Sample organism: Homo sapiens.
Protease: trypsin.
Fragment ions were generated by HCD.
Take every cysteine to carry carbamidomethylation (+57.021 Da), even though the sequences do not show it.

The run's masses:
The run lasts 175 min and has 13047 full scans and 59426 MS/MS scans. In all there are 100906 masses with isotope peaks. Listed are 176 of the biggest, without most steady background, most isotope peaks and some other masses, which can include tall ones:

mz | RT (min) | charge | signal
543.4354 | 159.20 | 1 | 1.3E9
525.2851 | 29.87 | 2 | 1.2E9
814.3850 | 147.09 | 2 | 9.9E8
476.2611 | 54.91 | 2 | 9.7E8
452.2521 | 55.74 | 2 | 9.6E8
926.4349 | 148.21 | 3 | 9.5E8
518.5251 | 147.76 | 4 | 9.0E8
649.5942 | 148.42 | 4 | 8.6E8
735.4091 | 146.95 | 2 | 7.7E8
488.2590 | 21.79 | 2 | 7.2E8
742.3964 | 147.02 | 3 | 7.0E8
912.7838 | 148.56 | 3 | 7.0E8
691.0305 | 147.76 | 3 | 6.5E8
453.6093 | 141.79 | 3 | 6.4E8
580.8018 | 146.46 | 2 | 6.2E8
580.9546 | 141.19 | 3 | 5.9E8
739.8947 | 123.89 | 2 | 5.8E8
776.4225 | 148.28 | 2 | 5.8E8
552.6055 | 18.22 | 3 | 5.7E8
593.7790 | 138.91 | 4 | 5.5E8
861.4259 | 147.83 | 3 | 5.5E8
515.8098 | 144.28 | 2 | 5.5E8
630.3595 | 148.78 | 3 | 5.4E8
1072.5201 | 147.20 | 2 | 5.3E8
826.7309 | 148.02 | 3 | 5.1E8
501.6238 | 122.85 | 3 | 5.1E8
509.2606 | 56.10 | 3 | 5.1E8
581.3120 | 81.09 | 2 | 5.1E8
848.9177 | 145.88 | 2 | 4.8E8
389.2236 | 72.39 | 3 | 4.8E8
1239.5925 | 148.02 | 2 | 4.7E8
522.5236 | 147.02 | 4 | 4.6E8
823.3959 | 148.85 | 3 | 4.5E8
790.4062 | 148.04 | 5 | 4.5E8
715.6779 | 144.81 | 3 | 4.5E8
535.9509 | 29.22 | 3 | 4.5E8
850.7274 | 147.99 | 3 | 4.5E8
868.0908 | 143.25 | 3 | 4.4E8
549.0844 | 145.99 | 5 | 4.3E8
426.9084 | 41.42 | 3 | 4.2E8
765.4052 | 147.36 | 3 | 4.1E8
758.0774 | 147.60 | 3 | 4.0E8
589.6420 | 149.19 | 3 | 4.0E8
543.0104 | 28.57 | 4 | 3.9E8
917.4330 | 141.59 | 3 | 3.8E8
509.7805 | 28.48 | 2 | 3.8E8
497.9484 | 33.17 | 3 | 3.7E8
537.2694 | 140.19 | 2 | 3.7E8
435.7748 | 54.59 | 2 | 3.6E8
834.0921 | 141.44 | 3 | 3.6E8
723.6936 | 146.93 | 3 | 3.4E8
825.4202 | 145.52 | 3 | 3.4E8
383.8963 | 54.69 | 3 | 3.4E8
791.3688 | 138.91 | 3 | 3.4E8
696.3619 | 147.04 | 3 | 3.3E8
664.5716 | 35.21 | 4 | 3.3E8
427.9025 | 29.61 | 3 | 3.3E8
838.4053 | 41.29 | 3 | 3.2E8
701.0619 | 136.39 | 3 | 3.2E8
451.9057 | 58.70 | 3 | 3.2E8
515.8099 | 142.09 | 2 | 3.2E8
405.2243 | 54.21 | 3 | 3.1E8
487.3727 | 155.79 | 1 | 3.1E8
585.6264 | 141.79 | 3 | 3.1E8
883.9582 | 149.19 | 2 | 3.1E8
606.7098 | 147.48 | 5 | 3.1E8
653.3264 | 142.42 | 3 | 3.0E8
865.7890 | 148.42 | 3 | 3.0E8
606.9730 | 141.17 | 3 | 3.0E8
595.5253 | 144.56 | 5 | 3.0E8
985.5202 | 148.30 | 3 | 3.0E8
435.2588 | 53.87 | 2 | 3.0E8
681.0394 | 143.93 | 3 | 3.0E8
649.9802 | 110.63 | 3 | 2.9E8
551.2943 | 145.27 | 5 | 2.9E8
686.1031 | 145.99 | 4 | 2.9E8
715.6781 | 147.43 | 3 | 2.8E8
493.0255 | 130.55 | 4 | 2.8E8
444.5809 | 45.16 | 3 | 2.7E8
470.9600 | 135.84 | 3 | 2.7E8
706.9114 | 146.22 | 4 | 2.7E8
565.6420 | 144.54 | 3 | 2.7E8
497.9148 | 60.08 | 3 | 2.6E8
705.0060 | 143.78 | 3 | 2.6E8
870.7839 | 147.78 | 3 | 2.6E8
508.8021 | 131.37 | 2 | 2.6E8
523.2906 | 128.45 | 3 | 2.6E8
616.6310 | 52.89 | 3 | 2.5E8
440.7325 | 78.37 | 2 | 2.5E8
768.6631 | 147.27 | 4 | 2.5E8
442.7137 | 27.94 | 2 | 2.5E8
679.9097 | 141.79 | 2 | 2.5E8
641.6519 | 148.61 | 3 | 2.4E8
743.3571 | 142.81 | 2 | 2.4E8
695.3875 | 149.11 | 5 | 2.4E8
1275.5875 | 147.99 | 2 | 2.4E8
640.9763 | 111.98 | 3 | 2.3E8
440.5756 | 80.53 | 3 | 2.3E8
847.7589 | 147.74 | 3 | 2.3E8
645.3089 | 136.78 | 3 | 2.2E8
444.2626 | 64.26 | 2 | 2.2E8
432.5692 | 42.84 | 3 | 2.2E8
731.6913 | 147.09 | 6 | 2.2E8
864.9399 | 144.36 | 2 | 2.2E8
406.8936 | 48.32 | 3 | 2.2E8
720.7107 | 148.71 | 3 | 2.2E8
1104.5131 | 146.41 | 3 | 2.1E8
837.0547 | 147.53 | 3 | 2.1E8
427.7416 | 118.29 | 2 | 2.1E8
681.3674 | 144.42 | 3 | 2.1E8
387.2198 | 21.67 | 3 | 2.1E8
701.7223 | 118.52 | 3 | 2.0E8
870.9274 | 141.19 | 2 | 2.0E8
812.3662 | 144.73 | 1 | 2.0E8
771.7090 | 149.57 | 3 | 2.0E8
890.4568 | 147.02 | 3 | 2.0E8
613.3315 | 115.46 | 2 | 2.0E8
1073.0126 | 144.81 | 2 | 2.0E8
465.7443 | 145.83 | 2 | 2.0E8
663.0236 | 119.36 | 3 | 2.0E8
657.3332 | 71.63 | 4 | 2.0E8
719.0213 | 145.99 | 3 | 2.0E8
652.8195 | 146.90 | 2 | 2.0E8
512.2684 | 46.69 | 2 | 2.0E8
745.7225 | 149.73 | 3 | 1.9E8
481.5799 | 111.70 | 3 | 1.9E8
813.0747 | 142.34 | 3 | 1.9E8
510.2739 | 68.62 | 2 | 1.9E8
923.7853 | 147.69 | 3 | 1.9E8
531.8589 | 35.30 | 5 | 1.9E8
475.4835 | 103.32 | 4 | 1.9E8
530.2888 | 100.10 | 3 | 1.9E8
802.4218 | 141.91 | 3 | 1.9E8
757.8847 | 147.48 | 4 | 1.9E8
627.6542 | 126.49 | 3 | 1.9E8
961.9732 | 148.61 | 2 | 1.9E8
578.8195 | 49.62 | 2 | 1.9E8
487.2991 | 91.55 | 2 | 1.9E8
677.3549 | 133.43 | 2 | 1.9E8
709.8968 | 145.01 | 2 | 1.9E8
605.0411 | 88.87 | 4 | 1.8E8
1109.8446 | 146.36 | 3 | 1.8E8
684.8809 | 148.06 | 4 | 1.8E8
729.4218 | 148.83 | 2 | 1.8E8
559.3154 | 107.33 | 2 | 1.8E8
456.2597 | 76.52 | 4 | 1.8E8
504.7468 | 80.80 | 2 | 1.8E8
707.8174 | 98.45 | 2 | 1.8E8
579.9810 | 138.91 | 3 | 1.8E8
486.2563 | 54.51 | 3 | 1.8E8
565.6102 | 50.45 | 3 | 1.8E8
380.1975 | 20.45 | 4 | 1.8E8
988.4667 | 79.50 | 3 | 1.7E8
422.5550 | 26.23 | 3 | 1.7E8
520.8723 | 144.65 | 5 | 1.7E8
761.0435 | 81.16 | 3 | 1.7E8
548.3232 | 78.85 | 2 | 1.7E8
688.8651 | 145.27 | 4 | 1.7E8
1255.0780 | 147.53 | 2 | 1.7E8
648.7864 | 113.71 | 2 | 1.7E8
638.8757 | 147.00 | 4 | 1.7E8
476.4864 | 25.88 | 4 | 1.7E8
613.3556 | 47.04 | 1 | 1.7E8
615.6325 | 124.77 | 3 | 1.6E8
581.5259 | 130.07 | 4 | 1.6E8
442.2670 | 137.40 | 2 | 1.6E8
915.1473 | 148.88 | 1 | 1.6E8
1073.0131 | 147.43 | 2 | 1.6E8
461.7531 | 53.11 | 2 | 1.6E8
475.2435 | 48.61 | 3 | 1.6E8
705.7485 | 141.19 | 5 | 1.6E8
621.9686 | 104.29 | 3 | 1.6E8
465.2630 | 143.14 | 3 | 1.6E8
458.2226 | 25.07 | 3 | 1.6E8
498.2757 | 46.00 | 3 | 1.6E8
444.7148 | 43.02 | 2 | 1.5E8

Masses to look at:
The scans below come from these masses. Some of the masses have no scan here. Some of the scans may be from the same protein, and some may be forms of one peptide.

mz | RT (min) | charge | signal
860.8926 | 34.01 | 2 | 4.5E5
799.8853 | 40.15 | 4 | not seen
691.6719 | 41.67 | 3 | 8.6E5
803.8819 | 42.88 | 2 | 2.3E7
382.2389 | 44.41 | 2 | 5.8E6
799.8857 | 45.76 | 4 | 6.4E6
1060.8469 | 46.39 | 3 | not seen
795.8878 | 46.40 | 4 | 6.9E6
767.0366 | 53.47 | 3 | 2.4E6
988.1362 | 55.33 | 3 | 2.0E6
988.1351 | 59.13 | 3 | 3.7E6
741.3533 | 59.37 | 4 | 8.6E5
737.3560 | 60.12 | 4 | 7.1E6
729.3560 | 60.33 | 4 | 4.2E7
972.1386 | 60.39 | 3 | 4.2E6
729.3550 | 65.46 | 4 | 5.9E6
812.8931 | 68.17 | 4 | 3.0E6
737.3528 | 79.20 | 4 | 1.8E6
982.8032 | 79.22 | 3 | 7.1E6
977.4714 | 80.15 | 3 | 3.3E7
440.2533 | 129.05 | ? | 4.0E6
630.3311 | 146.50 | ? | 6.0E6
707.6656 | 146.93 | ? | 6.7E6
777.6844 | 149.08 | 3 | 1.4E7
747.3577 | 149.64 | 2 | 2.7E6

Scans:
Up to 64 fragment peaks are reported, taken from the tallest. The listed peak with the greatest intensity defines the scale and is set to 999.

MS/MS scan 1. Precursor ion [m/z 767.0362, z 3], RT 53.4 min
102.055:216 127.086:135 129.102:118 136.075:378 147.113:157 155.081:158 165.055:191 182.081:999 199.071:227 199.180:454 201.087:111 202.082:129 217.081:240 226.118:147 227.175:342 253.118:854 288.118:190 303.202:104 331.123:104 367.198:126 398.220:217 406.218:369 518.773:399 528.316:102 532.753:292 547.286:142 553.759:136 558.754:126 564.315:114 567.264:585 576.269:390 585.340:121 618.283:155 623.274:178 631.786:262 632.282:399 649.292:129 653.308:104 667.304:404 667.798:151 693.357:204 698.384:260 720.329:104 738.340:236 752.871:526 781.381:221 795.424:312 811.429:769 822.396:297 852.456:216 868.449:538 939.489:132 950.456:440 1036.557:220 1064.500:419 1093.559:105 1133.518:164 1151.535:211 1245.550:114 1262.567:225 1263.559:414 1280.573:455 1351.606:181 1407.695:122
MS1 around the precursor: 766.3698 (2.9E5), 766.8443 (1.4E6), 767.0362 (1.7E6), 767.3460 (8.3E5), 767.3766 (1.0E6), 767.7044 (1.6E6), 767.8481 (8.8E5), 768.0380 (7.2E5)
Likeliest peptide: GEGGPP(ox)GVAGPP(ox)GGSGPAGP(ox)P(ox)GPQGVK (0.60)
Protein: Collagen alpha-1(III) chain (COL3A1, P02461), if the peptide is right
Fragment ions: 147.113 (y1); 303.202 (y3); 528.316 (y5); 585.340 (y6); 698.384 (y7); 811.429 (y8); 406.218 (y8^2+); 868.449 (y9); 939.489 (y10); 518.773 (y11^2+); 1093.559 (y12); 547.286 (y12^2+); 1407.695 (y16); 752.871 (y17^2+); 781.381 (y18^2+); 667.304 (b8); 738.340 (b9); 1263.559 (b16); 129.102 (y1-18); 649.292 (b8-18); 720.329 (b9-18); 1245.550 (b16-18); 202.082 (internal GGS); 226.118 (internal AGP); 367.198 (internal PP(ox)GV); 102.055 (E immonium)

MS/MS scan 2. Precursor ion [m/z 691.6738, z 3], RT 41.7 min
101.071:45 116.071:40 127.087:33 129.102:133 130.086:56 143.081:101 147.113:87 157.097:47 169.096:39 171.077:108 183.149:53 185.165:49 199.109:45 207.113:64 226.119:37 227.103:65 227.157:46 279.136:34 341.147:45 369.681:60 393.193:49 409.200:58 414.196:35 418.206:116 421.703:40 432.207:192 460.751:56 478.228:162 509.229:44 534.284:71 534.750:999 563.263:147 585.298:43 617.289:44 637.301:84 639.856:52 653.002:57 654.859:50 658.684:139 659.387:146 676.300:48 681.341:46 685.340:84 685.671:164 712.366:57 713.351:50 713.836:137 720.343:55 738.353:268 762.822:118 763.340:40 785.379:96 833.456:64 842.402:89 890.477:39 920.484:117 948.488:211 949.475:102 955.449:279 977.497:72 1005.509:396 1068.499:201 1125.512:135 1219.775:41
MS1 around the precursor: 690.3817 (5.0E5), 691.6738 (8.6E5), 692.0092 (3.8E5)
Likeliest peptide: DGPRGPTGPIGP(ox)P(ox)GPAGQP(ox)GDK (0.75)
Protein: Collagen alpha-1(III) chain (COL3A1, P02461), if the peptide is right
Fragment ions: 147.113 (y1); 432.207 (y4); 617.289 (y6); 785.379 (y8); 393.193 (y8^2+); 842.402 (y9); 421.703 (y9^2+); 955.449 (y10); 478.228 (y10^2+); 1068.499 (y11); 534.750 (y11^2+); 1125.512 (y12); 563.263 (y12^2+); 738.353 (b8); 369.681 (b8^2+); 418.206 (b9^2+); 948.488 (b10); 1005.509 (b11); 129.102 (y1-18); 130.086 (y1-17); 414.196 (y4-18); 720.343 (b8-18); 409.200 (b9-18^2+); 685.671 (p-18^3+); 143.081 (internal GP(ox)-28); 169.096 (internal PA); 171.077 (internal GP(ox)); 199.109 (internal PT); 226.119 (internal GPA); 227.103 (internal P(ox)P(ox)); 341.147 (internal GP(ox)P(ox)G); 101.071 (Q immonium)

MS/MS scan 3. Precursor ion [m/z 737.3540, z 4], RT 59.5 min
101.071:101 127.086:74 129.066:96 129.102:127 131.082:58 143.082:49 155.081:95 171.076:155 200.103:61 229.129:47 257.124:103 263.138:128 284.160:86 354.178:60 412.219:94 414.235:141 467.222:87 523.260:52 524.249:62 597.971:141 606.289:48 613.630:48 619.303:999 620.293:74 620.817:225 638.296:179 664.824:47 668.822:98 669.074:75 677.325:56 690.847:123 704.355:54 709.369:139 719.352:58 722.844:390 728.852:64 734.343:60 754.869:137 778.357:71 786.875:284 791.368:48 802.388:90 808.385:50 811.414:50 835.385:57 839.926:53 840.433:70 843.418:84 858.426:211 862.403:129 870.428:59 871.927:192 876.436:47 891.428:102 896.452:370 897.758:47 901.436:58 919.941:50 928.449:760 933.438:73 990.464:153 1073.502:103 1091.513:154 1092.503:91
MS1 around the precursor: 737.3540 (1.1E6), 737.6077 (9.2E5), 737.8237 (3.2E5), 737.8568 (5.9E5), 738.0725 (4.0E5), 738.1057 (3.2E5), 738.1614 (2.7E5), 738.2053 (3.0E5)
Likeliest peptide: GAAGPP(ox)GPP(ox)GAAGTP(ox)GLQGM(ox)P(ox)GERGGLGSP(ox)GPK (0.65)
Protein: Collagen alpha-1(III) chain (COL3A1, P02461), if the peptide is right
Fragment ions: 414.235 (y4); 620.817 (y13^2+); 722.844 (y15^2+); 786.875 (y16^2+); 843.418 (y17^2+); 871.927 (y18^2+); 928.449 (y19^2+); 619.303 (y19^3+); 719.352 (y23^3+); 808.385 (y26^3+); 129.066 (b2); 200.103 (b3); 257.124 (b4); 354.178 (b5); 467.222 (b6); 524.249 (b7); 734.343 (b9); 791.368 (b10); 862.403 (b11); 933.438 (b12); 990.464 (b13); 1091.513 (b14); 129.102 (y1-18); 284.160 (y3-17); 690.847 (y15-64^2+); 778.357 (y16-17^2+); 811.414 (y17-64^2+); 839.926 (y18-64^2+); 896.452 (y19-64^2+); 919.941 (y19-17^2+); 1073.502 (b14-18); 101.071 (a2); 229.129 (a4); 127.086 (internal GP-28); 143.082 (internal AA); 155.081 (internal GP); 171.076 (internal P(ox)G); 412.219 (internal P(ox)GLQ); 840.433 (y18-64^2+ iso1)

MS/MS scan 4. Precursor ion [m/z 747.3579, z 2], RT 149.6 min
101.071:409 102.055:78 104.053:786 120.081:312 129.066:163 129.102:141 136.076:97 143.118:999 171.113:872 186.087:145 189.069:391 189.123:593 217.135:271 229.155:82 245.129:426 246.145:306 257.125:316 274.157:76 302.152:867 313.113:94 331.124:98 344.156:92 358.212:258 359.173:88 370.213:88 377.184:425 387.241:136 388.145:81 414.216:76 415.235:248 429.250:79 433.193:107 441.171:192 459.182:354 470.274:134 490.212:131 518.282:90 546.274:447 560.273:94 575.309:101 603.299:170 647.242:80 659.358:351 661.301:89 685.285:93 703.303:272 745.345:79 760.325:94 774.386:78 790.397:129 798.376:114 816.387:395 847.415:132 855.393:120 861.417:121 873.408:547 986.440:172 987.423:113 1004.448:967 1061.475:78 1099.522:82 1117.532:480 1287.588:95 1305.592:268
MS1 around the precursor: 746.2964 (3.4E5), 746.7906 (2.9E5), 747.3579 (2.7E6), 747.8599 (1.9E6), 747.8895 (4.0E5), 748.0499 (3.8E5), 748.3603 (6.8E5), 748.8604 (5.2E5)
Likeliest peptide: AGQSDPFLGMIMGLG (0.99)
Protein: NAD-dependent protein deacetylase sirtuin-2 (SIRT2, Q8IXJ6)
Fragment ions: 189.123 (y2); 246.145 (y3); 377.184 (y4); 129.066 (b2); 257.125 (b3); 344.156 (b4); 459.182 (b5); 703.303 (b7); 816.387 (b8); 873.408 (b9); 1004.448 (b10); 1117.532 (b11); 1305.592 (b13); 171.113 (y2-18); 359.173 (y4-18); 441.171 (b5-18); 798.376 (b8-18); 855.393 (b9-18); 986.440 (b10-18); 987.423 (b10-17); 1099.522 (b11-18); 1287.588 (b13-18); 101.071 (a2); 186.087 (internal GQ); 189.069 (internal GM); 217.135 (internal PF-28); 245.129 (internal PF); 302.152 (internal LGM); 313.113 (internal QSD-18); 331.124 (internal QSD); 358.212 (internal PFL); 388.145 (internal GQSD); 415.235 (internal PFLG); 433.193 (internal GMIM); 546.274 (internal PFLGM); 659.358 (internal PFLGMI); 104.053 (M immonium); 120.081 (F immonium)

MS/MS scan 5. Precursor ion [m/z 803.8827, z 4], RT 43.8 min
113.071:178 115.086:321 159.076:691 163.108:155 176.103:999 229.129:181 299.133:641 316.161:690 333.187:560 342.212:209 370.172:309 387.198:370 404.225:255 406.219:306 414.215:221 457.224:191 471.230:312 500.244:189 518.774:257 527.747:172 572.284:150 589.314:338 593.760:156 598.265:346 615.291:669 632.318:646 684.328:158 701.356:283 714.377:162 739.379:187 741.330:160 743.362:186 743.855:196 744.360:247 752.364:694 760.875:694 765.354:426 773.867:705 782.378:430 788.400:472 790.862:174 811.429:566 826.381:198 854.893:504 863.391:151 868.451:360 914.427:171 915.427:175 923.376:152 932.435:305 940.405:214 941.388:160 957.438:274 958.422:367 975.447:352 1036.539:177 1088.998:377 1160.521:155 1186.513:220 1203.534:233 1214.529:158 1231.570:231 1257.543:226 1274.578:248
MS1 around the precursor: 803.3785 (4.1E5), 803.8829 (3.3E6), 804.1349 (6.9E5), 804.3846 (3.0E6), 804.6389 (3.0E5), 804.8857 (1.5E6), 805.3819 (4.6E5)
Likeliest peptide: GERGAP(ox)GEKGEGGP(ox)P(ox)GVAGPP(ox)GGSGPAGPP(ox)GP(ox)QGVK (0.30)
Protein: Collagen alpha-1(III) chain (COL3A1, P02461), if the peptide is right
Fragment ions: 714.377 (y7); 811.429 (y8); 406.219 (y8^2+); 868.451 (y9); 1036.539 (y11); 518.774 (y11^2+); 471.230 (b5); 741.330 (b16^2+); 790.862 (b17^2+); 826.381 (b18^2+); 854.893 (b19^2+); 1088.998 (b25^2+); 743.855 (y17-18^2+); 744.360 (y17-17^2+); 159.076 (a2); 299.133 (internal GP(ox)Q)

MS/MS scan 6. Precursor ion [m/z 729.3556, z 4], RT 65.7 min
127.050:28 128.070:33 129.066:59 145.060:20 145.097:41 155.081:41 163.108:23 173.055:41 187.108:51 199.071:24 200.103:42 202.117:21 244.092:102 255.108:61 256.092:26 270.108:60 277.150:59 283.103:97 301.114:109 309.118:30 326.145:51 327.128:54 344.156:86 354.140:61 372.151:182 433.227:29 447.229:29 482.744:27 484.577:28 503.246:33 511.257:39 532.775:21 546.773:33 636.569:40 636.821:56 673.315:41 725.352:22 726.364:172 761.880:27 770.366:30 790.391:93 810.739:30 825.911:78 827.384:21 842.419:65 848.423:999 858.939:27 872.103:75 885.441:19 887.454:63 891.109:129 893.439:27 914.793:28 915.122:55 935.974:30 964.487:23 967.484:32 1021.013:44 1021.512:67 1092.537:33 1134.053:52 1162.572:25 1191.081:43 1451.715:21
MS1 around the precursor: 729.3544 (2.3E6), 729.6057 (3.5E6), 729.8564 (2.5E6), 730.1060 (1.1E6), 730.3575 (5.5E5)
Likeliest peptide: unassigned

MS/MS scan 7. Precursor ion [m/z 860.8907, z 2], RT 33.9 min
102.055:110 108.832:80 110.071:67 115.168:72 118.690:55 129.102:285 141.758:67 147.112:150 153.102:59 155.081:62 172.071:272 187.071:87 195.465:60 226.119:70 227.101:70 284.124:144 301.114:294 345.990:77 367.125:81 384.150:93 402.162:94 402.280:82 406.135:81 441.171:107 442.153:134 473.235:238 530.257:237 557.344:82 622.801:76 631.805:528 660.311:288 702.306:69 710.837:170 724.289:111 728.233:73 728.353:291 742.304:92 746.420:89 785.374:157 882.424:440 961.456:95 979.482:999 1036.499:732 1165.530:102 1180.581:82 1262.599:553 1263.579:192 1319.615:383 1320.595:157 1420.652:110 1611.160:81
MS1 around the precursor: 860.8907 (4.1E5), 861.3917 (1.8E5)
Likeliest peptide: NGETGPQ(deam)GPPGPTGPGGDK (0.98)
Protein: Collagen alpha-1(III) chain (COL3A1, P02461)
Fragment ions: 147.112 (y1); 473.235 (y5); 530.257 (y6); 728.353 (y8); 785.374 (y9); 882.424 (y10); 979.482 (y11); 1036.499 (y12); 1165.530 (y13); 1262.599 (y14); 631.805 (y14^2+); 1319.615 (y15); 660.311 (y15^2+); 1420.652 (y16); 710.837 (y16^2+); 172.071 (b2); 301.114 (b3); 402.162 (b4); 742.304 (b8); 129.102 (y1-18); 961.456 (y11-18); 622.801 (y14-18^2+); 384.150 (b4-18); 441.171 (b5-18); 442.153 (b5-17); 724.289 (b8-18); 155.081 (internal GP); 187.071 (internal GE); 227.101 (internal PQ(deam)); 284.124 (internal GPQ(deam)); 102.055 (E immonium)

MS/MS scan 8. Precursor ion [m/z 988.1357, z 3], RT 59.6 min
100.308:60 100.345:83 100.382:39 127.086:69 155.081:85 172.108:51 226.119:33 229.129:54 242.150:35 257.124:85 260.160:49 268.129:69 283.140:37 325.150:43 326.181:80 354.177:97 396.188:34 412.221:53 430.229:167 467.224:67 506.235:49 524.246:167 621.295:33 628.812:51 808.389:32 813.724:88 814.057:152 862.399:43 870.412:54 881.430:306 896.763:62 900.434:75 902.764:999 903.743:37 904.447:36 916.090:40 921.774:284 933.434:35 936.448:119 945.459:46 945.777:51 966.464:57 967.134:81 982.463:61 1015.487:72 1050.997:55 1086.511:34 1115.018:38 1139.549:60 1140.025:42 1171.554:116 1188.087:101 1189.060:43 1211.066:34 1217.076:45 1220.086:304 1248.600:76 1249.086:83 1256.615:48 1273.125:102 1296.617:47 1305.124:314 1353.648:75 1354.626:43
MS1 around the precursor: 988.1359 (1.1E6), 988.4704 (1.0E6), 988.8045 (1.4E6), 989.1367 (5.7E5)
Likeliest peptide: GAAGPP(ox)GPP(ox)GAAGTP(ox)GLQGM(ox)P(ox)GERGGLGSP(ox)GP(ox)K (0.40)
Protein: Collagen alpha-1(III) chain (COL3A1, P02461), if the peptide is right
Fragment ions: 260.160 (y2); 430.229 (y4); 1256.615 (y13); 628.812 (y13^2+); 936.448 (y19^2+); 1015.487 (y21^2+); 1050.997 (y22^2+); 1086.511 (y23^2+); 1115.018 (y24^2+); 1171.554 (y25^2+); 1220.086 (y26^2+); 1248.600 (y27^2+); 1305.124 (y28^2+); 1353.648 (y29^2+); 921.774 (y30^3+); 257.124 (b4); 354.177 (b5); 467.224 (b6); 524.246 (b7); 621.295 (b8); 862.399 (b11); 933.434 (b12); 242.150 (y2-18); 412.221 (y4-18); 904.447 (y19-64^2+); 1139.549 (y25-64^2+); 1188.087 (y26-64^2+); 1211.066 (y26-18^2+); 1296.617 (y28-17^2+); 506.235 (b7-18); 172.108 (a3); 229.129 (a4); 326.181 (a5); 982.463 (p-17^3+); 226.119 (internal AGP); 268.129 (internal GPP(ox)); 325.150 (internal GPP(ox)G)

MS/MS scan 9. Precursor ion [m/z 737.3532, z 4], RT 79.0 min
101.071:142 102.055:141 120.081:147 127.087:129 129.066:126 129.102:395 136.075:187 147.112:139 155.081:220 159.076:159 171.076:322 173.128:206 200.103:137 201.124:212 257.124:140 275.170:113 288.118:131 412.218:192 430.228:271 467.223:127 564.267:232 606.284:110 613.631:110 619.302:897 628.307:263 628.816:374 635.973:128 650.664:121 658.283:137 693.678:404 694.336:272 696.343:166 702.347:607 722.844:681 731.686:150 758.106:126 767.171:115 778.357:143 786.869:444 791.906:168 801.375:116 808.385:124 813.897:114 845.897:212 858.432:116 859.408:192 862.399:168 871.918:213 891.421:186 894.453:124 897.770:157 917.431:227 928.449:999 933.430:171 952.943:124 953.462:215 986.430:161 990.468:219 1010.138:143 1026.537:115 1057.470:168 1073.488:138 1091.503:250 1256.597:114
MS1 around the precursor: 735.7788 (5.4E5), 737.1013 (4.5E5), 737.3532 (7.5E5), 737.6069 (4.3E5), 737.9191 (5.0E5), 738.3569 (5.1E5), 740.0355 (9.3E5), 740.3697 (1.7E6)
Likeliest peptide: GAAGPP(ox)GPP(ox)GAAGTP(ox)GLQGMP(ox)GERGGLGSP(ox)GP(ox)K (0.55); or GAAGP(ox)P(ox)GPPGAAGTP(ox)GLQGMP(ox)GERGGLGSP(ox)GP(ox)K (0.05); or GAAGPPGP(ox)P(ox)GAAGTP(ox)GLQGMP(ox)GERGGLGSP(ox)GP(ox)K (0.05)
Too few site-determining ions to place the modification firmly.
Protein: Collagen alpha-1(III) chain (COL3A1, P02461), if the peptide is right
Fragment ions (top candidate): 147.112 (y1); 430.228 (y4); 628.816 (y13^2+); 694.336 (y14^2+); 722.844 (y15^2+); 786.869 (y16^2+); 871.918 (y18^2+); 928.449 (y19^2+); 619.302 (y19^3+); 808.385 (y26^3+); 129.066 (b2); 200.103 (b3); 257.124 (b4); 467.223 (b6); 862.399 (b11); 933.430 (b12); 990.468 (b13); 1091.503 (b14); 1073.488 (b24^2+); 129.102 (y1-18); 412.218 (y4-18); 778.357 (y16-17^2+); 101.071 (a2); 127.087 (internal GP-28); 155.081 (internal GP); 159.076 (internal GT); 171.076 (internal P(ox)G); 102.055 (E immonium)

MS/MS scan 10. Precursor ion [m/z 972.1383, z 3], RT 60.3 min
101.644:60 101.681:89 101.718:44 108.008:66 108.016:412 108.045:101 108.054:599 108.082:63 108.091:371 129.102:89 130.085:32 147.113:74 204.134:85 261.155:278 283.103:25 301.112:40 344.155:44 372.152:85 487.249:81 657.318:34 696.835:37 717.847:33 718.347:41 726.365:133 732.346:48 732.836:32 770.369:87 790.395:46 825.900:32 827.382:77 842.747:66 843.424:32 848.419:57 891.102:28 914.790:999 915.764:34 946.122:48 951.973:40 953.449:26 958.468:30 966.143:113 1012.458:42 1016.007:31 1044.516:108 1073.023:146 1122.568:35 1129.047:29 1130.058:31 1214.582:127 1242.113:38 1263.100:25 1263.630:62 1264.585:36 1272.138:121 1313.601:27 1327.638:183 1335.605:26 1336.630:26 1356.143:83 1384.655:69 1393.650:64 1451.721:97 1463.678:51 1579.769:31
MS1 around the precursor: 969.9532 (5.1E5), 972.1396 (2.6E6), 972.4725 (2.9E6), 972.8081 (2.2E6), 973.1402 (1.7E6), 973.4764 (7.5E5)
Likeliest peptide: GDAGAP(ox)GERGPP(ox)GLAGAP(ox)GLRGGAGP(ox)P(ox)GPEGGK (0.65)
Protein: Collagen alpha-1(III) chain (COL3A1, P02461), if the peptide is right
Fragment ions: 147.113 (y1); 204.134 (y2); 261.155 (y3); 487.249 (y5); 657.318 (y7); 770.369 (y8); 827.382 (y9); 1012.458 (y12); 1451.721 (y16); 726.365 (y16^2+); 1579.769 (y18); 790.395 (y18^2+); 825.900 (y19^2+); 1016.007 (y23^2+); 1122.568 (y25^2+); 1272.138 (y28^2+); 914.790 (y31^3+); 301.112 (b4); 372.152 (b5); 1264.585 (b14); 1335.605 (b15); 696.835 (b16^2+); 1463.678 (b17); 732.346 (b17^2+); 951.973 (b21^2+); 1044.516 (b24^2+); 1073.023 (b25^2+); 1214.582 (b28^2+); 1263.100 (b29^2+); 1327.638 (b30^2+); 1356.143 (b31^2+); 1384.655 (b32^2+); 129.102 (y1-18); 130.085 (y1-17); 1263.630 (y14-18); 717.847 (y16-17^2+); 958.468 (y22-18^2+); 283.103 (b4-18); 344.155 (a5); 966.143 (p-18^3+); 718.347 (y16-17^2+ iso1)

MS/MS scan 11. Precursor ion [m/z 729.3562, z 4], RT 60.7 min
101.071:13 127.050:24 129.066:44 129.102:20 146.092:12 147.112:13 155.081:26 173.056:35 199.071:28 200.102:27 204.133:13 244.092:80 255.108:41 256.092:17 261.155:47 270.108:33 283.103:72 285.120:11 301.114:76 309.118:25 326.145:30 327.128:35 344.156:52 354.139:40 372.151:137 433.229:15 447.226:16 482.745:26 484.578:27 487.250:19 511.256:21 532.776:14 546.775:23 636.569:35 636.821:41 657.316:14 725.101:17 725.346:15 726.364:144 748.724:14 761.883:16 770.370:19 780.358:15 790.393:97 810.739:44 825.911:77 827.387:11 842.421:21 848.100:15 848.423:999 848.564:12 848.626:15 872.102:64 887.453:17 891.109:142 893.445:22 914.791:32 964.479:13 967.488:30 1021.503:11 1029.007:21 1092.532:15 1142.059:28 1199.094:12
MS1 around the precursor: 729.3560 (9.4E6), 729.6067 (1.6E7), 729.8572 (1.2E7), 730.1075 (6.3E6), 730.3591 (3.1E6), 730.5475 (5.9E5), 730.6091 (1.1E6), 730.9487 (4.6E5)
Likeliest peptide: GDAGAP(ox)GERGPP(ox)GLAGAP(ox)GLRGGAGP(ox)P(ox)GPEGGK (0.65)
Protein: Collagen alpha-1(III) chain (COL3A1, P02461), if the peptide is right
Fragment ions: 147.112 (y1); 204.133 (y2); 261.155 (y3); 487.250 (y5); 657.316 (y7); 770.370 (y8); 827.387 (y9); 726.364 (y16^2+); 484.578 (y16^3+); 761.883 (y17^2+); 790.393 (y18^2+); 825.911 (y19^2+); 967.488 (y22^2+); 748.724 (y25^3+); 810.739 (y27^3+); 848.423 (y28^3+); 872.102 (y29^3+); 891.109 (y30^3+); 914.791 (y31^3+); 173.056 (b2); 244.092 (b3); 301.114 (b4); 372.151 (b5); 129.102 (y1-18); 283.103 (b4-18); 354.139 (b5-18); 780.358 (b18-17^2+); 344.156 (a5); 725.101 (p-17^4+); 101.071 (internal AG-28); 129.066 (internal AG); 155.081 (internal GP); 200.102 (internal AGA); 725.346 (p-17^4+ iso1)

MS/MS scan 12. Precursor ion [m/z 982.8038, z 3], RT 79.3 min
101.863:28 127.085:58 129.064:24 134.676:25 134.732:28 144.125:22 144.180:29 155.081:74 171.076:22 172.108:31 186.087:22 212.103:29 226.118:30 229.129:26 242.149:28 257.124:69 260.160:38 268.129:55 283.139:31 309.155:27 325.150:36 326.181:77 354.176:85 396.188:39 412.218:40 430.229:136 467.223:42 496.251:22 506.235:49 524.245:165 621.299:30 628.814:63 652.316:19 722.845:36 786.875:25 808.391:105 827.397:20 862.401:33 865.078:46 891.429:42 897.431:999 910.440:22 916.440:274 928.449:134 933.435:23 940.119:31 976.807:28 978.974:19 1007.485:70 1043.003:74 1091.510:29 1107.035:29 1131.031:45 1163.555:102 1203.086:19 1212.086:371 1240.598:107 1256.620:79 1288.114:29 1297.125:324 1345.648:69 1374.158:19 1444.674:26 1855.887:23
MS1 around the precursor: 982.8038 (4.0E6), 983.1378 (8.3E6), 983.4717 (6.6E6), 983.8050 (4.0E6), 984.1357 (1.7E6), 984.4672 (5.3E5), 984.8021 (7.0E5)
Likeliest peptide: GAAGPP(ox)GPP(ox)GAAGTP(ox)GLQGMP(ox)GERGGLGSP(ox)GP(ox)K (0.75)
Protein: Collagen alpha-1(III) chain (COL3A1, P02461), if the peptide is right
Fragment ions: 260.160 (y2); 430.229 (y4); 1256.620 (y13); 628.814 (y13^2+); 1444.674 (y15); 722.845 (y15^2+); 786.875 (y16^2+); 1855.887 (y19); 928.449 (y19^2+); 978.974 (y20^2+); 1007.485 (y21^2+); 1043.003 (y22^2+); 1107.035 (y24^2+); 1163.555 (y25^2+); 1212.086 (y26^2+); 1240.598 (y27^2+); 1297.125 (y28^2+); 1345.648 (y29^2+); 1374.158 (y30^2+); 916.440 (y30^3+); 940.119 (y31^3+); 129.064 (b2); 257.124 (b4); 354.176 (b5); 467.223 (b6); 524.245 (b7); 621.299 (b8); 862.401 (b11); 933.435 (b12); 1091.510 (b14); 242.149 (y2-18); 412.218 (y4-18); 1203.086 (y26-18^2+); 1288.114 (y28-18^2+); 506.235 (b7-18); 172.108 (a3); 229.129 (a4); 326.181 (a5); 496.251 (a7); 976.807 (p-18^3+); 127.085 (internal GP-28); 155.081 (internal GP); 171.076 (internal P(ox)G); 186.087 (internal QG); 226.118 (internal AGP); 268.129 (internal GPP(ox)); 325.150 (internal GPP(ox)G)

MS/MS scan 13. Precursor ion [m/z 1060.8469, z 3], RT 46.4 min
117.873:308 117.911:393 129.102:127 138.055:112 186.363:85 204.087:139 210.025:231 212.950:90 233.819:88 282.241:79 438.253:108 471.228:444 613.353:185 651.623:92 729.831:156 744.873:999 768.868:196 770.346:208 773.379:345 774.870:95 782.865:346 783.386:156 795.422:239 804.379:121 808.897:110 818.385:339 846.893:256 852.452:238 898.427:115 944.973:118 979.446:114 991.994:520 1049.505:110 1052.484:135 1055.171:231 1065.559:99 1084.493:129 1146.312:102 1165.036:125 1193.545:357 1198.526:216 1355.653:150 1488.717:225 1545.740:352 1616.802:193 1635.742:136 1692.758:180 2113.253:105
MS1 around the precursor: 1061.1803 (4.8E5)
Likeliest peptide: GERGAP(ox)GEKGEGGPP(ox)GVAGPP(ox)GGSGPAGPP(ox)GPQGVK (0.30)
Protein: Collagen alpha-1(III) chain (COL3A1, P02461), if the peptide is right
Fragment ions: 795.422 (y8); 852.452 (y9); 1488.717 (y17); 744.873 (y17^2+); 1545.740 (y18); 773.379 (y18^2+); 1616.802 (y19); 808.897 (y19^2+); 991.994 (y23^2+); 1355.653 (y31^2+); 471.228 (b5); 770.346 (b8); 898.427 (b9); 1084.493 (b11); 1198.526 (b13); 782.865 (b17^2+); 1635.742 (b18); 818.385 (b18^2+); 1692.758 (b19); 846.893 (b19^2+); 1052.484 (b24^2+); 1165.036 (b27^2+); 1193.545 (b28^2+); 129.102 (y1-18); 1055.171 (p-17^3+)

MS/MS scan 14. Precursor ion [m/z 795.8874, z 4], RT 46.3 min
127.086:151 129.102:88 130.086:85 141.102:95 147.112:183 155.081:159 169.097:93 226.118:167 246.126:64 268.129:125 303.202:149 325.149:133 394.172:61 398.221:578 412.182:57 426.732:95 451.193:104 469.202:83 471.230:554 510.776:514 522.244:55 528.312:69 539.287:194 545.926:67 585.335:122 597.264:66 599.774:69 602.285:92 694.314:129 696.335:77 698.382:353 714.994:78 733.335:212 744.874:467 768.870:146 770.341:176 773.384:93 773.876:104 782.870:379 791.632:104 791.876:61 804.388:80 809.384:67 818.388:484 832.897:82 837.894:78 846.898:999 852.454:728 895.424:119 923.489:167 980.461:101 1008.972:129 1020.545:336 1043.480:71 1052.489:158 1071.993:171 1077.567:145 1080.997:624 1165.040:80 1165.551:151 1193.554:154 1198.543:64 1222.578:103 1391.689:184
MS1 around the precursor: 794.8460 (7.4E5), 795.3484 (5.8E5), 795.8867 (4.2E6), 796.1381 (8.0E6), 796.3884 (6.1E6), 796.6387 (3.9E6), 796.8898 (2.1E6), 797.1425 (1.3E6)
Likeliest peptide: GERGAP(ox)GEKGEGGPP(ox)GVAGPP(ox)GGSGPAGPP(ox)GPQGVK (0.65)
Protein: Collagen alpha-1(III) chain (COL3A1, P02461), if the peptide is right
Fragment ions: 147.112 (y1); 303.202 (y3); 528.312 (y5); 585.335 (y6); 698.382 (y7); 398.221 (y8^2+); 852.454 (y9); 426.732 (y9^2+); 923.489 (y10); 1020.545 (y11); 510.776 (y11^2+); 1077.567 (y12); 539.287 (y12^2+); 1391.689 (y16); 744.874 (y17^2+); 773.384 (y18^2+); 471.230 (b5); 770.341 (b8); 1198.543 (b13); 599.774 (b13^2+); 733.335 (b16^2+); 782.870 (b17^2+); 522.244 (b17^3+); 818.388 (b18^2+); 545.926 (b18^3+); 846.898 (b19^2+); 895.424 (b20^2+); 980.461 (b22^2+); 1008.972 (b23^2+); 1052.489 (b24^2+); 1080.997 (b25^2+); 1165.040 (b27^2+); 1193.554 (b28^2+); 129.102 (y1-18); 130.086 (y1-17); 809.384 (b18-18^2+); 837.894 (b19-18^2+); 1043.480 (b24-18^2+); 1071.993 (b25-18^2+); 791.632 (p-17^4+); 127.086 (internal GP-28); 141.102 (internal PA-28); 155.081 (internal GP); 169.097 (internal PA); 226.118 (internal PQ); 268.129 (internal GPP(ox)); 325.149 (internal GGPP(ox)); 412.182 (internal PP(ox)GGS); 469.202 (internal PP(ox)GGSG); 791.876 (p-17^4+ iso1); 1165.551 (b27^2+ iso1)

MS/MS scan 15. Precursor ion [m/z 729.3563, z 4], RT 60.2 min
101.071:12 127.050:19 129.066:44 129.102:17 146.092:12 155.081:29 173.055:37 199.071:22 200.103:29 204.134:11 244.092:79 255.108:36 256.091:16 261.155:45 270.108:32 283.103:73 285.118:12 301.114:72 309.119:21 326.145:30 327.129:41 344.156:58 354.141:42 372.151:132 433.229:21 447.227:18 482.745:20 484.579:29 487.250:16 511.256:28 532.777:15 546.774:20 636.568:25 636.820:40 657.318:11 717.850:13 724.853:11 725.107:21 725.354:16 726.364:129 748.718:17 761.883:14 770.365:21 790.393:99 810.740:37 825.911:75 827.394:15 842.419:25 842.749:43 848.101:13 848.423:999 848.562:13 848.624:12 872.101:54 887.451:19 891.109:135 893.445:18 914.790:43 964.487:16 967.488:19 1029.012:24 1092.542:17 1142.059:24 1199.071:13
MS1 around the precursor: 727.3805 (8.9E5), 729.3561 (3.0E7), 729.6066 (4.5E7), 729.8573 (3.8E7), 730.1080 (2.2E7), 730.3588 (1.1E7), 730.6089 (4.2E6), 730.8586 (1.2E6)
Likeliest peptide: GDAGAP(ox)GERGPP(ox)GLAGAP(ox)GLRGGAGP(ox)P(ox)GPEGGK (0.65)
Protein: Collagen alpha-1(III) chain (COL3A1, P02461), if the peptide is right
Fragment ions: 204.134 (y2); 261.155 (y3); 487.250 (y5); 657.318 (y7); 770.365 (y8); 827.394 (y9); 726.364 (y16^2+); 484.579 (y16^3+); 761.883 (y17^2+); 790.393 (y18^2+); 825.911 (y19^2+); 967.488 (y22^2+); 748.718 (y25^3+); 810.740 (y27^3+); 848.423 (y28^3+); 872.101 (y29^3+); 891.109 (y30^3+); 914.790 (y31^3+); 173.055 (b2); 244.092 (b3); 301.114 (b4); 372.151 (b5); 129.102 (y1-18); 717.850 (y16-17^2+); 283.103 (b4-18); 354.141 (b5-18); 344.156 (a5); 724.853 (p-18^4+); 101.071 (internal AG-28); 129.066 (internal AG); 155.081 (internal GP); 200.103 (internal AGA); 725.107 (p-18^4+ iso1); 725.354 (p-18^4+ iso2)

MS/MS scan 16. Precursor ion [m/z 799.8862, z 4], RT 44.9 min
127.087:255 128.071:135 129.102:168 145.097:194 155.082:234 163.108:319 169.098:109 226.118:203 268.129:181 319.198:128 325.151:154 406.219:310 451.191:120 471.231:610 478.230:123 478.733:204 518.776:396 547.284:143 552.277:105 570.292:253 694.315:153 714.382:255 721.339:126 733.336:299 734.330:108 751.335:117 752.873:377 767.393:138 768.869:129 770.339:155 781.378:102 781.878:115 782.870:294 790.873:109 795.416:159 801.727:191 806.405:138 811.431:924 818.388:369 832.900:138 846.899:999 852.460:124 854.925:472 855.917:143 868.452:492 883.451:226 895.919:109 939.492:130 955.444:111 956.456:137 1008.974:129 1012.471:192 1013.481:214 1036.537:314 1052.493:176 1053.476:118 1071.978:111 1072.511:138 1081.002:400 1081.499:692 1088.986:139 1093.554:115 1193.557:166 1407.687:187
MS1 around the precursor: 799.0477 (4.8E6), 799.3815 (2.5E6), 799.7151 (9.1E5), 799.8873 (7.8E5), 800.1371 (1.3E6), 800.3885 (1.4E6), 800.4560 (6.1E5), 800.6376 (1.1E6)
Likeliest peptide: not identified

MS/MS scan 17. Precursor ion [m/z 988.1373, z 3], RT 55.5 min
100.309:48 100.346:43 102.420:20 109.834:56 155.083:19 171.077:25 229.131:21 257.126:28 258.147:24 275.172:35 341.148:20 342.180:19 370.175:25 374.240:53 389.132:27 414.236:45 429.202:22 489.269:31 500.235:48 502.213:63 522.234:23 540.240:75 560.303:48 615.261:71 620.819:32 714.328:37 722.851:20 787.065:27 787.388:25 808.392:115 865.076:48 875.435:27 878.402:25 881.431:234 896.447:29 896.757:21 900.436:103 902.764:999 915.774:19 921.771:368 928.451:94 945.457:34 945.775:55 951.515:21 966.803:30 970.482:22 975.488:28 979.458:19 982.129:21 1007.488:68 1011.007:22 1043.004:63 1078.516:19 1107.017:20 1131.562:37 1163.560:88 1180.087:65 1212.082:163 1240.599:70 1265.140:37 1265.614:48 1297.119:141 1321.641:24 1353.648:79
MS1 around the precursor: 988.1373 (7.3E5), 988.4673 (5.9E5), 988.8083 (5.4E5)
Likeliest peptide: GAAGP(ox)P(ox)GPP(ox)GAAGTP(ox)GLQGM(ox)P(ox)GERGGLGSP(ox)GPK (0.35)
Protein: Collagen alpha-1(III) chain (COL3A1, P02461), if the peptide is right
Fragment ions: 414.236 (y4); 620.819 (y13^2+); 722.851 (y15^2+); 928.451 (y19^2+); 1007.488 (y21^2+); 1043.004 (y22^2+); 1078.516 (y23^2+); 1163.560 (y25^2+); 1212.082 (y26^2+); 1240.599 (y27^2+); 1297.119 (y28^2+); 1353.648 (y29^2+); 921.771 (y30^3+); 945.457 (y31^3+); 257.126 (b4); 370.175 (b5); 540.240 (b7); 878.402 (b11); 714.328 (y15-17^2+); 975.488 (y21-64^2+); 1011.007 (y22-64^2+); 1131.562 (y25-64^2+); 1180.087 (y26-64^2+); 1321.641 (y29-64^2+); 522.234 (b7-18); 229.131 (a4); 342.180 (a5); 966.803 (p-64^3+); 982.129 (p-18^3+); 258.147 (internal LGS); 341.148 (internal GP(ox)P(ox)G)

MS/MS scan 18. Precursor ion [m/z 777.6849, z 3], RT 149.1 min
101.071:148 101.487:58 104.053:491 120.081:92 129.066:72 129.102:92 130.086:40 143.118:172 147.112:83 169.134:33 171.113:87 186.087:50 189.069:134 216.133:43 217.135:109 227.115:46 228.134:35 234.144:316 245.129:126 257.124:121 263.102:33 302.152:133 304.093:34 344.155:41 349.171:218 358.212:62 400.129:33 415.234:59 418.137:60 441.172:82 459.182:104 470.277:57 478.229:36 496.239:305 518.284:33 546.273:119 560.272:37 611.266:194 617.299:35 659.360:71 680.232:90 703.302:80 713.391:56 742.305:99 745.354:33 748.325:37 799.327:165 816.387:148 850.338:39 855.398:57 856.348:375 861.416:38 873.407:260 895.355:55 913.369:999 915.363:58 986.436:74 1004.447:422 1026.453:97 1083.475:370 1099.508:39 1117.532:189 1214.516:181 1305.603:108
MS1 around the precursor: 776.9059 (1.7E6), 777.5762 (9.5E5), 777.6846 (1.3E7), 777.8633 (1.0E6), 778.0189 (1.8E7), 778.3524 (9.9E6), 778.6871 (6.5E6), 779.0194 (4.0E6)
Compared with scan 4, this peptide measures about 837.33 Da heavier. Shared peaks include scan 4's b4, b5, b7, b8, b9, b10, b11 and b13. Moved by the same mass: scan 4's y2 to 1026.453 (y10 here), y3 to 1083.475 (y11 here), y4 to 1214.516 (y12 here).
Likeliest peptide: AGQSDPFLGMIMGLGGGMDFDSK (0.99)
Protein: NAD-dependent protein deacetylase sirtuin-2 (SIRT2, Q8IXJ6)
Fragment ions: 147.112 (y1); 234.144 (y2); 349.171 (y3); 496.239 (y4); 611.266 (y5); 742.305 (y6); 799.327 (y7); 856.348 (y8); 913.369 (y9); 1026.453 (y10); 1083.475 (y11); 1214.516 (y12); 129.066 (b2); 257.124 (b3); 344.155 (b4); 459.182 (b5); 703.302 (b7); 816.387 (b8); 873.407 (b9); 1004.447 (b10); 1117.532 (b11); 1305.603 (b13); 129.102 (y1-18); 130.086 (y1-17); 216.133 (y2-18); 478.229 (y4-18); 895.355 (y9-18); 441.172 (b5-18); 855.398 (b9-18); 986.436 (b10-18); 101.071 (a2); 143.118 (internal LG-28); 171.113 (internal LG); 186.087 (internal GQ); 189.069 (internal GM); 217.135 (internal PF-28); 228.134 (internal GLG); 245.129 (internal PF); 263.102 (internal DF); 302.152 (internal LGM); 304.093 (internal GMD); 358.212 (internal PFL); 415.234 (internal PFLG); 546.273 (internal PFLGM); 659.360 (internal PFLGMI); 104.053 (M immonium); 120.081 (F immonium)

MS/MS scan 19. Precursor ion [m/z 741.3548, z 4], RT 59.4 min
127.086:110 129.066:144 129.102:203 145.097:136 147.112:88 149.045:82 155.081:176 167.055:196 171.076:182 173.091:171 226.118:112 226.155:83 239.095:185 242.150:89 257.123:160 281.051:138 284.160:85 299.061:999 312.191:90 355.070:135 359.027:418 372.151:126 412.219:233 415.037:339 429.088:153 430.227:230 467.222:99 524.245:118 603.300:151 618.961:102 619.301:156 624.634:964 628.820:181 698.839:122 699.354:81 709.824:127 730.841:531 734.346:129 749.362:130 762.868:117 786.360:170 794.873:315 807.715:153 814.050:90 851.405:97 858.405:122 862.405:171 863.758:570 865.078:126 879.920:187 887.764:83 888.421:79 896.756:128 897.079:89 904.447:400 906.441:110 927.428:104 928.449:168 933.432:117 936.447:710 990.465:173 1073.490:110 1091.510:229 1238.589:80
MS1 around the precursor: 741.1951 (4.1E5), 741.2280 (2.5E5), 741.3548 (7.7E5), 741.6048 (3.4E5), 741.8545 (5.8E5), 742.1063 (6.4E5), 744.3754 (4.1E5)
Likeliest peptide: GAAGPP(ox)GPP(ox)GAAGTP(ox)GLQGM(ox)P(ox)GERGGLGSP(ox)GP(ox)K (0.65)
Protein: Collagen alpha-1(III) chain (COL3A1, P02461), if the peptide is right
Fragment ions: 147.112 (y1); 430.227 (y4); 628.820 (y13^2+); 730.841 (y15^2+); 794.873 (y16^2+); 851.405 (y17^2+); 879.920 (y18^2+); 936.447 (y19^2+); 624.634 (y19^3+); 129.066 (b2); 257.123 (b4); 467.222 (b6); 524.245 (b7); 734.346 (b9); 862.405 (b11); 933.432 (b12); 990.465 (b13); 1091.510 (b14); 129.102 (y1-18); 242.150 (y2-18); 412.219 (y4-18); 698.839 (y15-64^2+); 762.868 (y16-64^2+); 786.360 (y16-17^2+); 904.447 (y19-64^2+); 1073.490 (b14-18); 127.086 (internal GP-28); 155.081 (internal GP); 171.076 (internal P(ox)G); 226.118 (internal AGP); 284.160 (internal P(ox)GL)

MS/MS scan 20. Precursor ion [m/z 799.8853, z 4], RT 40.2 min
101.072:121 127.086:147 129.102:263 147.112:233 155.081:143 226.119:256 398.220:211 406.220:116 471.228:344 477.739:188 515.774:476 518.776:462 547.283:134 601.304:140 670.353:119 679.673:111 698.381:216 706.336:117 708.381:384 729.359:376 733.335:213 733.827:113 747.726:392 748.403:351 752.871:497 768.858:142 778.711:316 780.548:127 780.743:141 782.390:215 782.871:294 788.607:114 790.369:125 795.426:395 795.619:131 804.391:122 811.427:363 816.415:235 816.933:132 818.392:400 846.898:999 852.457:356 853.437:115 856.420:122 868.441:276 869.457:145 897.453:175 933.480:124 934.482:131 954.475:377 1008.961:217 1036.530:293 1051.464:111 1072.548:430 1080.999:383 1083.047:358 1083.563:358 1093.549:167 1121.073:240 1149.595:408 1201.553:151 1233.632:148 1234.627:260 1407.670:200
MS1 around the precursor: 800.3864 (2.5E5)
Likeliest peptide: GERGAP(ox)GEKGEGGPP(ox)GVAGPP(ox)GGSGP(ox)AGPP(ox)GPQGVK (0.30)
Protein: Collagen alpha-1(III) chain (COL3A1, P02461), if the peptide is right
Fragment ions: 147.112 (y1); 698.381 (y7); 795.426 (y8); 398.220 (y8^2+); 852.457 (y9); 1036.530 (y11); 518.776 (y11^2+); 1093.549 (y12); 547.283 (y12^2+); 1407.670 (y16); 752.871 (y17^2+); 471.228 (b5); 733.335 (b16^2+); 782.871 (b17^2+); 818.392 (b18^2+); 846.898 (b19^2+); 1008.961 (b23^2+); 1080.999 (b25^2+); 1201.553 (b28^2+); 129.102 (y1-18); 795.619 (p-17^4+); 226.119 (internal AGP); 101.072 (Q immonium)

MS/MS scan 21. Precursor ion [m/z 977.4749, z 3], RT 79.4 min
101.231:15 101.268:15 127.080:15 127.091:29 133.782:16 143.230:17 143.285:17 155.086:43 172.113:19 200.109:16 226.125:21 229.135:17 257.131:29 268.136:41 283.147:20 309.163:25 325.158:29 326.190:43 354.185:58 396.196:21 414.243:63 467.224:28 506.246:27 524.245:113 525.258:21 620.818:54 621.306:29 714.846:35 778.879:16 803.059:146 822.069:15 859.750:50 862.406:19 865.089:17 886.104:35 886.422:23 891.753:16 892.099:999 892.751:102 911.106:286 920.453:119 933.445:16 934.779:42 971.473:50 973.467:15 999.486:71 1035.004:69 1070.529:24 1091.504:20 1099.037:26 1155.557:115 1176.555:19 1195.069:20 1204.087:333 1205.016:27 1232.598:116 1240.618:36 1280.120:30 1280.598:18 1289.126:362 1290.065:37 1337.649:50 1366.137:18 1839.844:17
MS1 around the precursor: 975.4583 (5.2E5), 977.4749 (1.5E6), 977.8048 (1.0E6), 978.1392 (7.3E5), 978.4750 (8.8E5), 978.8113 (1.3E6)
Likeliest peptide: GAAGPP(ox)GPP(ox)GAAGTP(ox)GLQGMP(ox)GERGGLGSP(ox)GPK (0.35)
Protein: Collagen alpha-1(III) chain (COL3A1, P02461), if the peptide is right
Fragment ions: 414.243 (y4); 1240.618 (y13); 620.818 (y13^2+); 714.846 (y15^2+); 778.879 (y16^2+); 920.453 (y19^2+); 999.486 (y21^2+); 1035.004 (y22^2+); 1070.529 (y23^2+); 1099.037 (y24^2+); 1155.557 (y25^2+); 1204.087 (y26^2+); 1232.598 (y27^2+); 1289.126 (y28^2+); 1337.649 (y29^2+); 1366.137 (y30^2+); 911.106 (y30^3+); 467.224 (b6); 524.245 (b7); 621.306 (b8); 862.406 (b11); 933.445 (b12); 1091.504 (b14); 1195.069 (y26-18^2+); 1280.120 (y28-18^2+); 1280.598 (y28-17^2+); 971.473 (p-18^3+)

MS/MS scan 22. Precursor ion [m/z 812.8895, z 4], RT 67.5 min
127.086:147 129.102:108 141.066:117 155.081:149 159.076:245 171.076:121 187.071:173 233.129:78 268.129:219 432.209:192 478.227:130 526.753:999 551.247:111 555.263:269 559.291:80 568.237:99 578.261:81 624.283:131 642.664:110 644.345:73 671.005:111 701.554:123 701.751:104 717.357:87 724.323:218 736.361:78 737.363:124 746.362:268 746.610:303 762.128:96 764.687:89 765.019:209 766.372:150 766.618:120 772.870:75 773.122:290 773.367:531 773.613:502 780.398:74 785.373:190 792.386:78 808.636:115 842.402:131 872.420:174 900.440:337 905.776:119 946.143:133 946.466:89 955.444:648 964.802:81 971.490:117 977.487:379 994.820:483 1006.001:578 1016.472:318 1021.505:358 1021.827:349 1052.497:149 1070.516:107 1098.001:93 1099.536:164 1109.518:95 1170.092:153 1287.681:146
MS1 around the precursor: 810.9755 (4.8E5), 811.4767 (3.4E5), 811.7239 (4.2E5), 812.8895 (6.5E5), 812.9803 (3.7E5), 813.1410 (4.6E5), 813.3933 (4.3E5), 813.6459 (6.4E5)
Likeliest peptide: GEPGGP(ox)GADGVPGKDGPRGPTGPIGPP(ox)GPAGQP(ox)GDK (0.20); or GEP(ox)GGPGADGVPGKDGPRGPTGPIGPP(ox)GPAGQP(ox)GDK (0.15)
Too few site-determining ions to place the modification firmly.
Protein: Collagen alpha-1(III) chain (COL3A1, P02461), if the peptide is right
Fragment ions (top candidate): 432.209 (y4); 785.373 (y8); 842.402 (y9); 955.444 (y10); 478.227 (y10^2+); 1052.497 (y11); 526.753 (y11^2+); 1109.518 (y12); 555.263 (y12^2+); 971.490 (y21^2+); 1170.092 (y25^2+); 780.398 (y25^3+); 1021.505 (y34^3+); 766.372 (y34^4+); 187.071 (b2); 568.237 (b7); 1070.516 (b24^2+); 129.102 (y1-18); 159.076 (a2); 808.636 (p-17^4+); 268.129 (internal GPP(ox)); 766.618 (y34^4+ iso1)

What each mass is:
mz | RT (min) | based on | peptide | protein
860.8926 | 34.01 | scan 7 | NGETGPQ(deam)GPPGPTGPGGDK | COL3A1
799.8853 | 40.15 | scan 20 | GERGAP(ox)GEKGEGGPP(ox)GVAGPP(ox)GGSGP(ox)AGPP(ox)GPQGVK (only a guess) | COL3A1, if the peptide is right
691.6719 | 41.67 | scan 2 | DGPRGPTGPIGP(ox)P(ox)GPAGQP(ox)GDK (uncertain) | COL3A1, if the peptide is right
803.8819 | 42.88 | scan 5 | GERGAP(ox)GEKGEGGP(ox)P(ox)GVAGPP(ox)GGSGPAGPP(ox)GP(ox)QGVK (only a guess) | COL3A1, if the peptide is right
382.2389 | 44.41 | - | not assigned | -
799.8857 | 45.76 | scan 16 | not assigned | -
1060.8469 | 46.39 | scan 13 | GERGAP(ox)GEKGEGGPP(ox)GVAGPP(ox)GGSGPAGPP(ox)GPQGVK (only a guess) | COL3A1, if the peptide is right
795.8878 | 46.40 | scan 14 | GERGAP(ox)GEKGEGGPP(ox)GVAGPP(ox)GGSGPAGPP(ox)GPQGVK (uncertain) | COL3A1, if the peptide is right
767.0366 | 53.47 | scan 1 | GEGGPP(ox)GVAGPP(ox)GGSGPAGP(ox)P(ox)GPQGVK (uncertain) | COL3A1, if the peptide is right
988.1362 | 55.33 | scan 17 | GAAGP(ox)P(ox)GPP(ox)GAAGTP(ox)GLQGM(ox)P(ox)GERGGLGSP(ox)GPK (only a guess) | COL3A1, if the peptide is right
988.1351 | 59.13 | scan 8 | GAAGPP(ox)GPP(ox)GAAGTP(ox)GLQGM(ox)P(ox)GERGGLGSP(ox)GP(ox)K (only a guess) | COL3A1, if the peptide is right
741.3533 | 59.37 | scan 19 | GAAGPP(ox)GPP(ox)GAAGTP(ox)GLQGM(ox)P(ox)GERGGLGSP(ox)GP(ox)K (uncertain) | COL3A1, if the peptide is right
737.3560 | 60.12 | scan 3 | GAAGPP(ox)GPP(ox)GAAGTP(ox)GLQGM(ox)P(ox)GERGGLGSP(ox)GPK (uncertain) | COL3A1, if the peptide is right
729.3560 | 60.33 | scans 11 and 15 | GDAGAP(ox)GERGPP(ox)GLAGAP(ox)GLRGGAGP(ox)P(ox)GPEGGK (uncertain) | COL3A1, if the peptide is right
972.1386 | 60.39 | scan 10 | GDAGAP(ox)GERGPP(ox)GLAGAP(ox)GLRGGAGP(ox)P(ox)GPEGGK (uncertain) | COL3A1, if the peptide is right
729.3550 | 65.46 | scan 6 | not assigned | -
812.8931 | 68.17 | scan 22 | GEPGGP(ox)GADGVPGKDGPRGPTGPIGPP(ox)GPAGQP(ox)GDK (only a guess) | COL3A1, if the peptide is right
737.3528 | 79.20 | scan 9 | GAAGPP(ox)GPP(ox)GAAGTP(ox)GLQGMP(ox)GERGGLGSP(ox)GP(ox)K (uncertain) | COL3A1, if the peptide is right
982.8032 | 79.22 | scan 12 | GAAGPP(ox)GPP(ox)GAAGTP(ox)GLQGMP(ox)GERGGLGSP(ox)GP(ox)K (uncertain) | COL3A1, if the peptide is right
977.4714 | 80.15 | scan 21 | GAAGPP(ox)GPP(ox)GAAGTP(ox)GLQGMP(ox)GERGGLGSP(ox)GPK (only a guess) | COL3A1, if the peptide is right
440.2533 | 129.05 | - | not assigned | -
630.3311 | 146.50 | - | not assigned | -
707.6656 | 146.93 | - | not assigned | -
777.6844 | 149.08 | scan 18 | AGQSDPFLGMIMGLGGGMDFDSK | SIRT2
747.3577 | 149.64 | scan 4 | AGQSDPFLGMIMGLG | SIRT2

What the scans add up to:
- Scans 4 and 18: 2 peptides of NAD-dependent protein deacetylase sirtuin-2 (SIRT2, Q8IXJ6). These scans cover residues 290-312 of its 389 residues.